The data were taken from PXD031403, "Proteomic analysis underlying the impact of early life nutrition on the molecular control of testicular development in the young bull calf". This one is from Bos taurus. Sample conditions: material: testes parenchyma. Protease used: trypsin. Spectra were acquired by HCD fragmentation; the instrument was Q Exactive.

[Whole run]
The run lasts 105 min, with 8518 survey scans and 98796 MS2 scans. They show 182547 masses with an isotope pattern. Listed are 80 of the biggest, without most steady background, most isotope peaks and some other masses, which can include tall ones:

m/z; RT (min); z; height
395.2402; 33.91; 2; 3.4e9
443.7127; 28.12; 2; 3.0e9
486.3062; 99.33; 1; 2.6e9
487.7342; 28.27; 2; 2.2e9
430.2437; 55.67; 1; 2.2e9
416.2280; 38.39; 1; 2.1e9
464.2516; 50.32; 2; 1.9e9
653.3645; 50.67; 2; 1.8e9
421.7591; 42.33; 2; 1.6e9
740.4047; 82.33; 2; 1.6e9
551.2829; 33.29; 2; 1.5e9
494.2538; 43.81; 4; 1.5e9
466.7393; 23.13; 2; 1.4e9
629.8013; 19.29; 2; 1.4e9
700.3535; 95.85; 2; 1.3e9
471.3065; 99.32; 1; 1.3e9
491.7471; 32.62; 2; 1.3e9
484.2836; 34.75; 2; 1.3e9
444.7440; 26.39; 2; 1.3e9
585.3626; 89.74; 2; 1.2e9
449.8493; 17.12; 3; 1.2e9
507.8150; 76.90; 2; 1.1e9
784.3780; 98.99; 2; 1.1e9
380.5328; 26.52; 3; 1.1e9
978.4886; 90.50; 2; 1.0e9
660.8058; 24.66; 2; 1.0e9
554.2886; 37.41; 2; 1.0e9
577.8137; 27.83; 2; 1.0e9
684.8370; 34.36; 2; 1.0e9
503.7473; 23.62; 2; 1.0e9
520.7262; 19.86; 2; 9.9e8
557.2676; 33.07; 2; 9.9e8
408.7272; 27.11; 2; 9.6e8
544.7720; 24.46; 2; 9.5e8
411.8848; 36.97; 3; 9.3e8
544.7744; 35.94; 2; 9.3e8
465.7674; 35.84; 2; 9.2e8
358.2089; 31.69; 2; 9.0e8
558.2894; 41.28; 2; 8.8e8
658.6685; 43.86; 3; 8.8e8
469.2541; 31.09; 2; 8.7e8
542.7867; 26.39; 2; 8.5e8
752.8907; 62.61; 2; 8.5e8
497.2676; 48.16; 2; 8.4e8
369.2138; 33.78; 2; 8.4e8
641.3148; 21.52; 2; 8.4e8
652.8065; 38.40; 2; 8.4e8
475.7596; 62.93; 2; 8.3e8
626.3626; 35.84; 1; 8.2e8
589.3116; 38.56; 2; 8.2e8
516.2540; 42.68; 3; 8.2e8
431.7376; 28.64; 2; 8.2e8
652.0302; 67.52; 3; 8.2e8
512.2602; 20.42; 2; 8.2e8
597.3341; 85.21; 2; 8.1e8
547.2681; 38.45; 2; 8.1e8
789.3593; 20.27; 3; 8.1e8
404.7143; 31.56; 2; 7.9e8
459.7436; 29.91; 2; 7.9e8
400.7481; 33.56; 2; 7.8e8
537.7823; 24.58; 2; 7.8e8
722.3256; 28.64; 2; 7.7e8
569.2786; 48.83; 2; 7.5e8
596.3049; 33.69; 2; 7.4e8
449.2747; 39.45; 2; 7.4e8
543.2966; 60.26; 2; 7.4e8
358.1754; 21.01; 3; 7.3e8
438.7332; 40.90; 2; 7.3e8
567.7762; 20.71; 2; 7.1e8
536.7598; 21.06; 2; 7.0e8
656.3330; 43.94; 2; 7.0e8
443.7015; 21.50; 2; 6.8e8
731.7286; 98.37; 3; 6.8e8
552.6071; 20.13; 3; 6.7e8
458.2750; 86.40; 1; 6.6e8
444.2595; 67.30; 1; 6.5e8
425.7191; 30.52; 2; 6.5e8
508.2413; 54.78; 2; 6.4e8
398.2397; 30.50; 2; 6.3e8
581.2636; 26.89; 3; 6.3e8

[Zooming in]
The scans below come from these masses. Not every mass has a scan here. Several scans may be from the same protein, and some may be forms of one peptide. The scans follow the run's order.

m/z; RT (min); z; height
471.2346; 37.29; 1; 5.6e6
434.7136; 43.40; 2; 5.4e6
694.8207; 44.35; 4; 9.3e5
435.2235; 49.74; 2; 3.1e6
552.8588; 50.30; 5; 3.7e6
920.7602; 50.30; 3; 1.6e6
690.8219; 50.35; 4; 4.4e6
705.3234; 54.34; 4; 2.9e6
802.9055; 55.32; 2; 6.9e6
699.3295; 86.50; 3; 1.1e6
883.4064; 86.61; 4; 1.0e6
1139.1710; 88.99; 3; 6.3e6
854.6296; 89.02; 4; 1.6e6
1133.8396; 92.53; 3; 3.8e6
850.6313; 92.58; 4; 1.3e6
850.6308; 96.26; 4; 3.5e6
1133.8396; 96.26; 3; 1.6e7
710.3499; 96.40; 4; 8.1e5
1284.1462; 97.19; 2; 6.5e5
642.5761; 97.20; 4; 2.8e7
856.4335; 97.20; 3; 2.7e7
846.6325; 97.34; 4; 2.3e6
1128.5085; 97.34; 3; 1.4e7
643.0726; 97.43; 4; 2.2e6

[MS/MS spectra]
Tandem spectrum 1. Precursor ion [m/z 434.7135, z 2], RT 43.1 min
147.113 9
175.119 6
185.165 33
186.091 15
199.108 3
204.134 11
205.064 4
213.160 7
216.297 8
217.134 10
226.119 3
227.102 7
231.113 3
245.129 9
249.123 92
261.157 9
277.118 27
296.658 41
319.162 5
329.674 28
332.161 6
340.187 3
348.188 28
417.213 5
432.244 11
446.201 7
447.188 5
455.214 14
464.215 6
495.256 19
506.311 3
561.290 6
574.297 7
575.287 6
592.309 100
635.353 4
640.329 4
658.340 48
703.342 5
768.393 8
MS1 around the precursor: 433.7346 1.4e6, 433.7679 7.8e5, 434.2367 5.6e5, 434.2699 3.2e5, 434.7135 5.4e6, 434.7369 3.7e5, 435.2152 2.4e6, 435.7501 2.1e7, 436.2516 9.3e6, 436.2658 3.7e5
Peak labels: 147.113 [y1], 261.157 [y2], 348.188 [y3], 495.256 [y4], 592.309 [y5], 296.658 [y5^2], 277.118 [b2], 574.297 [y5-H2O], 575.287 [y5-NH3], 703.342 [y6-H2O], 249.123 [a2], 199.108 [internal EP-CO], 217.134 [internal PF-CO], 227.102 [internal EP], 245.129 [internal PF], 332.161 [internal PFS], 446.201 [internal PFSN]
Assignment: FEPFSNK
Posterior probability: 0.99

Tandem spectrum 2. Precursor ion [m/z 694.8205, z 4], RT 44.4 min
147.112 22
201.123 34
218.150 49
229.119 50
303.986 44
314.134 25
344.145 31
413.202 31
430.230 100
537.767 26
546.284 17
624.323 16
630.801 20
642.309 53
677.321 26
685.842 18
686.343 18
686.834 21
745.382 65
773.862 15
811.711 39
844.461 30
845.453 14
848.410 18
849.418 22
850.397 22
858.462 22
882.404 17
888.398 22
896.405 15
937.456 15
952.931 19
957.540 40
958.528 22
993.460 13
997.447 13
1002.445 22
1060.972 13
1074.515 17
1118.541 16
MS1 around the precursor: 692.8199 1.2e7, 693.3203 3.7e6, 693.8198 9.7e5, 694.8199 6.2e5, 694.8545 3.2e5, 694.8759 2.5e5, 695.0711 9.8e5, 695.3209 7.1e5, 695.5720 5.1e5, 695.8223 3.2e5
Peak labels: 147.112 [y1], 218.150 [y2], 430.230 [y4], 642.309 [y6], 1118.541 [y10], 896.405 [y15^2], 952.931 [y16^2], 811.711 [y21^3], 888.398 [y23^3], 229.119 [b2], 344.145 [b3], 413.202 [y4-NH3], 1002.445 [b17-H2O^2], 201.123 [a2], 314.134 [internal DPT]
Assignment: IDDPTDSKP[+15.9949]EDWDKPEHIPDPDAK
Posterior probability: 0.25
Lower-ranked matches: IDDP[+15.9949]TDSKPEDWDKPEHIPDPDAK, probability 0.05; IDDPTDSKPEDW[+15.9949]DKPEHIPDPDAK, probability 0.05; something else, probability 0.65

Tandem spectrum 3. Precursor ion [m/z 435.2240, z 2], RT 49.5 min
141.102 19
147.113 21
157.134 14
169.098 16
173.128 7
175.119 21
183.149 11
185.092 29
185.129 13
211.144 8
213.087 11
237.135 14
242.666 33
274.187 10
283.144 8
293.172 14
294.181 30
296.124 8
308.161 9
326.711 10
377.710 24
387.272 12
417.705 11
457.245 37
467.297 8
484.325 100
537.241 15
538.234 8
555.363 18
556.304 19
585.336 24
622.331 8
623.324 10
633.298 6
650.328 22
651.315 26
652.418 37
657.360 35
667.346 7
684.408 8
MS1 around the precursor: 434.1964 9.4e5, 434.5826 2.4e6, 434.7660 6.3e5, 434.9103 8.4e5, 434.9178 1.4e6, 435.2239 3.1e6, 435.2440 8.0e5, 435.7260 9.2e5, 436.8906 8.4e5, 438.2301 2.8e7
Peak labels: 147.113 [y1], 294.181 [y2], 457.245 [y3], 657.360 [y5], 377.710 [y6^2], 213.087 [b2], 296.124 [b3-H2O], 185.092 [a2]
Assignment: DPTVYFK
Posterior probability: 0.99

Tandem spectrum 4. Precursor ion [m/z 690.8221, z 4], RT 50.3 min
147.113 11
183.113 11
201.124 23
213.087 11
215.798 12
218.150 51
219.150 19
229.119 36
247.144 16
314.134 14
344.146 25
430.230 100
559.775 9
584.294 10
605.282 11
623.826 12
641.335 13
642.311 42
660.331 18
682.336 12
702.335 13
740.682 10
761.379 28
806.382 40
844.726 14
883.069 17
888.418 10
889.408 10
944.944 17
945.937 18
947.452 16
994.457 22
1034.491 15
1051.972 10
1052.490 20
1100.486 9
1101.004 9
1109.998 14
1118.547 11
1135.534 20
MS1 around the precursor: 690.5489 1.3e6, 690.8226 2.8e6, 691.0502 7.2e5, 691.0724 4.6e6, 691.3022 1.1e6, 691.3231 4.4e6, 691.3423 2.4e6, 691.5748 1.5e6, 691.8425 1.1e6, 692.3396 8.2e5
Peak labels: 147.113 [y1], 218.150 [y2], 430.230 [y4], 642.311 [y6], 1118.547 [y10], 559.775 [y10^2], 623.826 [y11^2], 944.944 [y16^2], 806.382 [y21^3], 844.726 [y22^3], 883.069 [y23^3], 229.119 [b2], 344.146 [b3], 1101.004 [y19-H2O^2], 201.124 [a2], 213.087 [internal DP], 314.134 [internal DPT]
Assignment: IDDPTDSKPEDWDKPEHIPDPDAK
Posterior probability: 0.99

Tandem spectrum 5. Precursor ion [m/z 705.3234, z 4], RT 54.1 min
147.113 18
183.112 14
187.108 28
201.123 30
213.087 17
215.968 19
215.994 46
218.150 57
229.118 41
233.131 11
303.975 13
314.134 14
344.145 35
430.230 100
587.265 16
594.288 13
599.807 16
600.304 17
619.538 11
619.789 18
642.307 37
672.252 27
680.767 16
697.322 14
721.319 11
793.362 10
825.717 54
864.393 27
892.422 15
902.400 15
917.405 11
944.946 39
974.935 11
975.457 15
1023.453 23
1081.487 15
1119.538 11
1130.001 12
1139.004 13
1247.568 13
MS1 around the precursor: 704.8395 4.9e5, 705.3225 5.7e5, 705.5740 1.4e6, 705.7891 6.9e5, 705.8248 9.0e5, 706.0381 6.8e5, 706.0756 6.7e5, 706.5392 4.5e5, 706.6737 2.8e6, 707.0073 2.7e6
Peak labels: 147.113 [y1], 218.150 [y2], 430.230 [y4], 642.307 [y6], 944.946 [y16^2], 1139.004 [y19^2], 793.362 [y20^3], 825.717 [y21^3], 619.538 [y21^4], 902.400 [y23^3], 229.118 [b2], 344.145 [b3], 1130.001 [y19-H2O^2], 201.123 [a2], 213.087 [internal DP], 314.134 [internal DPT], 587.265 [internal PTDSK[+58.0055]], 619.789 [y21^4 13C]
Assignment: IDDPTDSK[+58.0055]PEDWDKPEHIPDPDAK
Posterior probability: 0.35
Lower-ranked matches: something else, probability 0.65

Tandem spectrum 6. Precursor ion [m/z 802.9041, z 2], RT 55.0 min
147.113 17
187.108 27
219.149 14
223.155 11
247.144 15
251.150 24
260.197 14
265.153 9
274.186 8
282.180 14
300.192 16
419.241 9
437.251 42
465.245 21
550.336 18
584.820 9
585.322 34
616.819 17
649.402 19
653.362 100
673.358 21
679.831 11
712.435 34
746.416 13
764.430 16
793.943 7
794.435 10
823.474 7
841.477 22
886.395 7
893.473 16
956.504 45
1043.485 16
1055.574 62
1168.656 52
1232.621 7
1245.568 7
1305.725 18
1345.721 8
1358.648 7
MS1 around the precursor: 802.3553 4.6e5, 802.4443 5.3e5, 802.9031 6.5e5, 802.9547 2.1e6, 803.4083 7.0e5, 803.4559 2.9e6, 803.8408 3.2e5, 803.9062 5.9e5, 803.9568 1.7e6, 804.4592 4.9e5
Peak labels: 147.113 [y1], 886.395 [y7], 1245.568 [y11], 1358.648 [y12], 679.831 [y12^2], 247.144 [b2], 219.149 [a2]
Assignment: FVLSSGKFYGDQEK
Posterior probability: 0.90

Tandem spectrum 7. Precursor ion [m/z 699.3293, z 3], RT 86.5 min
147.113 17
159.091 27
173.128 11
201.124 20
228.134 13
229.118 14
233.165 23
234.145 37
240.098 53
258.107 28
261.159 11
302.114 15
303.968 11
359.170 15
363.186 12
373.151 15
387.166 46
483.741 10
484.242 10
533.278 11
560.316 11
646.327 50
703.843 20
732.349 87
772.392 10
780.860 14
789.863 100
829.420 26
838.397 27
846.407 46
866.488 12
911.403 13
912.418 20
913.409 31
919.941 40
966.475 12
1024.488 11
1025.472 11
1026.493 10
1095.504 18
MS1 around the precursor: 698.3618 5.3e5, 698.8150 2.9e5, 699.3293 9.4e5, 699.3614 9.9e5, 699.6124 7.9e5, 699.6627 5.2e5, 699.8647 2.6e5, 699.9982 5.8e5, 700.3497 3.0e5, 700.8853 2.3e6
Peak labels: 147.113 [y1], 234.145 [y2], 363.186 [y3], 646.327 [y10^2], 703.843 [y11^2], 732.349 [y12^2], 789.863 [y13^2], 846.407 [y14^2], 919.941 [y15^2], 258.107 [b2], 780.860 [y13-H2O^2], 240.098 [b2-H2O], 387.166 [b3-H2O], 201.124 [internal LD-CO], 229.118 [internal LD], 233.165 [internal FL-CO], 261.159 [internal FL], 159.091 [imm W]
Assignment: EQFLDGDGWTERWIESK
Posterior probability: 0.99

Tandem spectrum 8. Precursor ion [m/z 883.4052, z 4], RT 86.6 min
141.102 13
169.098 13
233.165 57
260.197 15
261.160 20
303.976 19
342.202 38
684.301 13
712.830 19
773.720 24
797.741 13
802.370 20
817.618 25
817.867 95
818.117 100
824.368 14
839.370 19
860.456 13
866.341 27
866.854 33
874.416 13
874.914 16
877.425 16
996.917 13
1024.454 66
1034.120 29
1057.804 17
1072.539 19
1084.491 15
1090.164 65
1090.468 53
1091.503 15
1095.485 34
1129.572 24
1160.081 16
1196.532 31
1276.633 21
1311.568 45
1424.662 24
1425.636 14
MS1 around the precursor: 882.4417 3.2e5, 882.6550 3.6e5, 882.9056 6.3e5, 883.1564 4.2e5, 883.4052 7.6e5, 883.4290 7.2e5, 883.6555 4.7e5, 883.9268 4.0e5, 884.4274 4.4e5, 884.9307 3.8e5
Peak labels: 860.456 [y8], 1072.539 [y10], 1129.572 [y11], 1276.633 [y12], 817.618 [y30^4], 261.160 [b2], 233.165 [a2], 817.867 [y30^4 13C], 818.117 [y30^4 13C2]
Assignment: LFPAGLDQTDMHGDSEYNIM[+15.9949]FGPDIC[+57.0215]GPGTKK with an M+3 precursor
Posterior probability: 0.25
Lower-ranked matches: LFPAGLDQTDM[+15.9949]HGDSEYNIMFGPDIC[+57.0215]GPGTKK with an M+3 precursor, probability 0.20; LFP[+15.9949]AGLDQTDMHGDSEYNIMFGPDIC[+57.0215]GPGTKK with an M+3 precursor, probability 0.05; LFPAGLDQTDMHGDSEYN[+0.9840]IM[+15.9949]FGPDIC[+57.0215]GPGTKK with an M+2 precursor, probability 0.05; something else, probability 0.45

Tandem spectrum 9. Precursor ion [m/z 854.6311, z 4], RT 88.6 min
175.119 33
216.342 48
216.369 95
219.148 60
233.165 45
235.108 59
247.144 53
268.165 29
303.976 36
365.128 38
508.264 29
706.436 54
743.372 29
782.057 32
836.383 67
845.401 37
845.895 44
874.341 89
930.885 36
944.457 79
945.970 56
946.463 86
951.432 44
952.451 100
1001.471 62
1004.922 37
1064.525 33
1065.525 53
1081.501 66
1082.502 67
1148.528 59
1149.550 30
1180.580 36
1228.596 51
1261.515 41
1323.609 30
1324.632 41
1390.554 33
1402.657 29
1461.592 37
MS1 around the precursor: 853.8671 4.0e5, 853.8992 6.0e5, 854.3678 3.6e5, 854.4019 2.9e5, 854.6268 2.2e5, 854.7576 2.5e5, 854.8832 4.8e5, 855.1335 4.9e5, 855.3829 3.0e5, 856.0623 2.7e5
Peak labels: 944.457 [y9], 1001.471 [y10], 1148.528 [y11], 951.432 [y17^2], 233.165 [a2]
Assignment: LFPAGLDQTDM[+15.9949]HGDSEYNIM[+15.9949]FGPDIC[+57.0215]GPGTK
Posterior probability: 0.60
Lower-ranked matches: something else, probability 0.40

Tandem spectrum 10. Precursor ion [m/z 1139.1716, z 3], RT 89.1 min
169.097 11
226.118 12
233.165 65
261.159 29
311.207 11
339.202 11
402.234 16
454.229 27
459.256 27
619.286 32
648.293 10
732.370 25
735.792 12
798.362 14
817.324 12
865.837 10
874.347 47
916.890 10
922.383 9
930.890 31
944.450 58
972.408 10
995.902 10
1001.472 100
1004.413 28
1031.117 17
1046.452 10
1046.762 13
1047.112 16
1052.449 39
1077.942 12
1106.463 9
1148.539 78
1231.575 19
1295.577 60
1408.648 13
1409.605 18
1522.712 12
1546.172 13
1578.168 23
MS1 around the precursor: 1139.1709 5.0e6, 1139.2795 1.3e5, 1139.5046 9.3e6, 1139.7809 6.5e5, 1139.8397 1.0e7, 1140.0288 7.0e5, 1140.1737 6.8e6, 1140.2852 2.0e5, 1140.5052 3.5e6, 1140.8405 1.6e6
Peak labels: 402.234 [y4], 459.256 [y5], 619.286 [y6], 732.370 [y7], 944.450 [y9], 1001.472 [y10], 1148.539 [y11], 1295.577 [y12], 648.293 [y12^2], 1408.648 [y13], 1522.712 [y14], 1578.168 [y29^2], 261.159 [b2], 1004.413 [b18^2], 1231.575 [y12-CH4SO], 1546.172 [y29-CH4SO^2], 995.902 [b18-NH3^2], 1052.449 [b19-NH3^2], 233.165 [a2], 169.097 [internal PA], 226.118 [internal PAG], 339.202 [internal PAGL], 454.229 [internal PAGLD]
Assignment: LFPAGLDQTDM[+15.9949]HGDSEYNIM[+15.9949]FGPDIC[+57.0215]GPGTK
Posterior probability: 0.90

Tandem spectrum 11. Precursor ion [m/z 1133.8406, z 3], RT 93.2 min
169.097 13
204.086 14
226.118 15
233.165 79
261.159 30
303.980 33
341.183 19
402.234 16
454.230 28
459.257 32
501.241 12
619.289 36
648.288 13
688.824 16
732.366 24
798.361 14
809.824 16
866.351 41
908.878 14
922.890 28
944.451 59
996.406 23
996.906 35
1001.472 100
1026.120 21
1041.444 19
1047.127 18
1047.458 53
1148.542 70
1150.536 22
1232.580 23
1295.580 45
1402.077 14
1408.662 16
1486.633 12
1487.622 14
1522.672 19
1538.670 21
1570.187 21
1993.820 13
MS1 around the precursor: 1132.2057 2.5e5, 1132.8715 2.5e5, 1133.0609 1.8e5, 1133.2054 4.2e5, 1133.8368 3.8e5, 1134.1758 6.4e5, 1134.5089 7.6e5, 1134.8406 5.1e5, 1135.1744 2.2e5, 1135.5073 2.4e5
Compared with scan 10, this peptide measures about 15.99 Da lighter. Shared peaks include that scan's y6, y7, y9, y10, y11, y12, y12^2 and y13. Moved by the same mass, divided by the ion's charge: that scan's y29^2 to 1570.187.
Peak labels: 402.234 [y4], 459.257 [y5], 619.289 [y6], 732.366 [y7], 944.451 [y9], 1001.472 [y10], 501.241 [y10^2], 1148.542 [y11], 1295.580 [y12], 648.288 [y12^2], 1408.662 [y13], 1570.187 [y29^2], 1047.127 [y29^3], 261.159 [b2], 233.165 [a2], 169.097 [internal PA], 226.118 [internal PAG], 454.230 [internal PAGLD], 1047.458 [y29^3 13C]
Assignment: LFPAGLDQTDMHGDSEYNIM[+15.9949]FGPDIC[+57.0215]GPGTK
Posterior probability: 0.90

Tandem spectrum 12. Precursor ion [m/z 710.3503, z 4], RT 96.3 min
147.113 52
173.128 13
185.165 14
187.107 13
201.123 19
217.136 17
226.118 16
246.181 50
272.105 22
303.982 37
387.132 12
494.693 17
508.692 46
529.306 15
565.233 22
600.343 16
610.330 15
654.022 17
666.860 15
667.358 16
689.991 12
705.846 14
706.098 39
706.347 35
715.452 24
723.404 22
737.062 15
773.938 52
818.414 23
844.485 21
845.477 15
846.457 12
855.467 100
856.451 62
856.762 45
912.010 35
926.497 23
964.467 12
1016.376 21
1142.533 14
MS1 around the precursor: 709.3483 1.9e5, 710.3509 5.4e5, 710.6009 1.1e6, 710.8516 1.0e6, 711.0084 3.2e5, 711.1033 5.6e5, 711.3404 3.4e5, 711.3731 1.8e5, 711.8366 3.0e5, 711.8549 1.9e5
Peak labels: 147.113 [y1], 246.181 [y2], 964.467 [y8], 610.330 [y10^2], 666.860 [y11^2], 723.404 [y12^2], 773.938 [y13^2], 855.467 [y14^2], 912.010 [y15^2], 654.022 [y16^3], 272.105 [b2], 387.132 [b3], 1016.376 [b8], 508.692 [b8^2], 565.233 [b9^2], 846.457 [y14-H2O^2], 1142.533 [b19-NH3^2], 705.846 [prec-H2O^4], 706.098 [prec-NH3^4], 667.358 [y11^2 13C], 706.347 [prec-NH3^4 13C]
Assignment: C[+39.9949]KDDEFTHLYTLIVRPNNTYEVK
Posterior probability: 0.75
Lower-ranked matches: something else, probability 0.25

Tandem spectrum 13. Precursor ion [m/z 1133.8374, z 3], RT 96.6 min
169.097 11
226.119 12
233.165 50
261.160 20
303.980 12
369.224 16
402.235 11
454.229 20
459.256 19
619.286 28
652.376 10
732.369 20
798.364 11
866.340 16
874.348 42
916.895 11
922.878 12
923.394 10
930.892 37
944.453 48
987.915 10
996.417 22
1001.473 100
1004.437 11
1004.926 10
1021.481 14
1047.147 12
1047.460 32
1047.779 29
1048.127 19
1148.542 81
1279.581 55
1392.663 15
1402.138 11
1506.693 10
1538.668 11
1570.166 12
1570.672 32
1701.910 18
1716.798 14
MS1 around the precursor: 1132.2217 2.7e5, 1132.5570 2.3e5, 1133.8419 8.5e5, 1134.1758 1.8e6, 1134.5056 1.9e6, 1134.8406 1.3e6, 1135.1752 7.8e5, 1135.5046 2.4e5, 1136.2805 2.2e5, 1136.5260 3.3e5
The same precursor as scan 11, but 3 min later. A modification may sit on another residue here, which would move the fragments between the two sites. Recurring here: scan 11's y4, y5, y6, y7, y9, y10, y11 and y29^2.
Peak labels: 402.235 [y4], 459.256 [y5], 619.286 [y6], 732.369 [y7], 944.453 [y9], 1001.473 [y10], 1148.542 [y11], 1279.581 [y12], 1392.663 [y13], 1570.166 [y29^2], 261.160 [b2], 233.165 [a2], 169.097 [internal PA], 226.119 [internal PAG], 454.229 [internal PAGLD], 1570.672 [y29^2 13C]
Assignment: LFPAGLDQTDM[+15.9949]HGDSEYNIMFGPDIC[+57.0215]GPGTK
Posterior probability: 0.90

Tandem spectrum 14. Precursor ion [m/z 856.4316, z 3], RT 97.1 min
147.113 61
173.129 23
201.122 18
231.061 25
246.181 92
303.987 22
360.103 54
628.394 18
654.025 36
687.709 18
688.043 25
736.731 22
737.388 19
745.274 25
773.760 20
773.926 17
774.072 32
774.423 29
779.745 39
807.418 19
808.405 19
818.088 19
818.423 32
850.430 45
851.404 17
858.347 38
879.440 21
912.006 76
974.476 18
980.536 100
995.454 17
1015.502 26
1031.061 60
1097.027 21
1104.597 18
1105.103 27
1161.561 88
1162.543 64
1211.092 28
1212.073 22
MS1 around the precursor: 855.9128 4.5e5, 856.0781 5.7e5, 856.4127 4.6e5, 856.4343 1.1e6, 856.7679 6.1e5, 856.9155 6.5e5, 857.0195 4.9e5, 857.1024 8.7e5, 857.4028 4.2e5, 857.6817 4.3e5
Peak labels: 147.113 [y1], 246.181 [y2], 773.926 [y13^2], 912.006 [y15^2], 980.536 [y16^2], 1031.061 [y17^2], 1104.597 [y18^2], 736.731 [y18^3], 779.745 [y19^3], 818.088 [y20^3], 231.061 [b2], 360.103 [b3], 745.274 [b6], 1015.502 [b17^2], 1097.027 [b18^2], 1161.561 [b19^2], 1211.092 [b20^2], 850.430 [prec-H2O^3], 774.423 [y13^2 13C], 818.423 [y20^3 13C], 1105.103 [y18^2 13C]
Assignment: DDEFTHLYTLIVRPNNTYEVK
Posterior probability: 0.99

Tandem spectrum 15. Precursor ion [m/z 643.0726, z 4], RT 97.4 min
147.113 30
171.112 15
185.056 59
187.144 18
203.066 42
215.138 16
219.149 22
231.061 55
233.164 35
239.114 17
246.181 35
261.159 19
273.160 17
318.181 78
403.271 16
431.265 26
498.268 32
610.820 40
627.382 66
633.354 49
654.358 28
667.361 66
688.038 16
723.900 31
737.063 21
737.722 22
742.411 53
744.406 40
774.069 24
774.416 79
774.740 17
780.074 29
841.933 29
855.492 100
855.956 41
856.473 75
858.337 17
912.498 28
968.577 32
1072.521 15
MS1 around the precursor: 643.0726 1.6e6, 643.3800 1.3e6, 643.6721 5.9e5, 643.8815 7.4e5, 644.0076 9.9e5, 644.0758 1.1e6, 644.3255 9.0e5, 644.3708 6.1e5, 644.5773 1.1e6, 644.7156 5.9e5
Peak labels: none made
Assignment: unassigned

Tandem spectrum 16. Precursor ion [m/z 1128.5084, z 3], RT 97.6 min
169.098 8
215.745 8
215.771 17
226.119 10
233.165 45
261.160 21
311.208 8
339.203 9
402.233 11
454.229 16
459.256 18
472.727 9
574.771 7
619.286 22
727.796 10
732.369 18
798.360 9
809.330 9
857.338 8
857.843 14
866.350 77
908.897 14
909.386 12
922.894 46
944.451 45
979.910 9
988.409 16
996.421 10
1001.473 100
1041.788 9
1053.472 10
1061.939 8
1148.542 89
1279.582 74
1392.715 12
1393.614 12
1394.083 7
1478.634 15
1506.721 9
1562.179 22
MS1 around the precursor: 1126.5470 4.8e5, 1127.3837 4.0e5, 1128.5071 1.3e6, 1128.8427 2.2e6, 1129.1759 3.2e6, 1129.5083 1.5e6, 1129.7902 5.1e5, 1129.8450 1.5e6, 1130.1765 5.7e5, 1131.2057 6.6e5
Relative to scan 13, the neutral mass is about 15.99 Da lighter. Shared peaks include scan 13's y4, y5, y6, y7, y9, y10, y11 and y12. Shifted by that mass, divided by the ion's charge: that scan's y29^2 to 1562.179.
Peak labels: 402.233 [y4], 459.256 [y5], 619.286 [y6], 732.369 [y7], 944.451 [y9], 472.727 [y9^2], 1001.473 [y10], 1148.542 [y11], 574.771 [y11^2], 1279.582 [y12], 1562.179 [y29^2], 1041.788 [y29^3], 261.160 [b2], 996.421 [b18^2], 233.165 [a2], 169.098 [internal PA], 226.119 [internal PAG], 339.203 [internal PAGL], 454.229 [internal PAGLD]
Assignment: LFPAGLDQTDMHGDSEYNIMFGPDIC[+57.0215]GPGTK
Posterior probability: 0.90

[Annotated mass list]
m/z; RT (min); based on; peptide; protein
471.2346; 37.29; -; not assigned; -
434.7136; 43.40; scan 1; FEPFSNK; CALR
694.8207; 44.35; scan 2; IDDPTDSKP[+15.9949]EDWDKPEHIPDPDAK (only a guess); CALR, if the peptide is right
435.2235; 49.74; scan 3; DPTVYFK; CALR
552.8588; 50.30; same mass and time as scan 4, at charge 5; IDDPTDSKPEDWDKPEHIPDPDAK; CALR
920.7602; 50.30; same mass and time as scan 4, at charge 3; IDDPTDSKPEDWDKPEHIPDPDAK; CALR
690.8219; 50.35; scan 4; IDDPTDSKPEDWDKPEHIPDPDAK; CALR
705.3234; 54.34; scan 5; IDDPTDSK[+58.0055]PEDWDKPEHIPDPDAK (only a guess); CALR, if the peptide is right
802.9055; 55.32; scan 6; FVLSSGKFYGDQEK; CALR
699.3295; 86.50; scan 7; EQFLDGDGWTERWIESK; CALR
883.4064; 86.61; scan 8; LFPAGLDQTDMHGDSEYNIM[+15.9949]FGPDIC[+57.0215]GPGTKK with an M+3 precursor (only a guess); CALR, if the peptide is right
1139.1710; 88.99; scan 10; LFPAGLDQTDM[+15.9949]HGDSEYNIM[+15.9949]FGPDIC[+57.0215]GPGTK; CALR
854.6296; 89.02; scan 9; LFPAGLDQTDM[+15.9949]HGDSEYNIM[+15.9949]FGPDIC[+57.0215]GPGTK (uncertain); CALR, if the peptide is right
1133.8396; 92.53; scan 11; LFPAGLDQTDMHGDSEYNIM[+15.9949]FGPDIC[+57.0215]GPGTK; CALR
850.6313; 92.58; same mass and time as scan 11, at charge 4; LFPAGLDQTDMHGDSEYNIM[+15.9949]FGPDIC[+57.0215]GPGTK; CALR
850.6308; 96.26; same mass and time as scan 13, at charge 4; LFPAGLDQTDM[+15.9949]HGDSEYNIMFGPDIC[+57.0215]GPGTK; CALR
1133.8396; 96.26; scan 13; LFPAGLDQTDM[+15.9949]HGDSEYNIMFGPDIC[+57.0215]GPGTK; CALR
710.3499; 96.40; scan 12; C[+39.9949]KDDEFTHLYTLIVRPNNTYEVK (uncertain); CALR, if the peptide is right
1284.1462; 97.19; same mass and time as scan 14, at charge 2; DDEFTHLYTLIVRPNNTYEVK; CALR
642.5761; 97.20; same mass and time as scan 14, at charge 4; DDEFTHLYTLIVRPNNTYEVK; CALR
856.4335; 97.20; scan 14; DDEFTHLYTLIVRPNNTYEVK; CALR
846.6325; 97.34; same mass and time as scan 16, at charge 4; LFPAGLDQTDMHGDSEYNIMFGPDIC[+57.0215]GPGTK; CALR
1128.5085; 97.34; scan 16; LFPAGLDQTDMHGDSEYNIMFGPDIC[+57.0215]GPGTK; CALR
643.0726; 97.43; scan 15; not assigned; -

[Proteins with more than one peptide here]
- Scans 1, 3, 4, 6, 7, 10, 11, 13, 14 and 16: 7 peptides of Calreticulin (CALR, P52193). These scans cover residues 18-41, 49-62, 81-87, 112-142, 165-185 and 225-248 of its 417 residues. Scans 2, 5, 8, 9 and 12 may belong here too.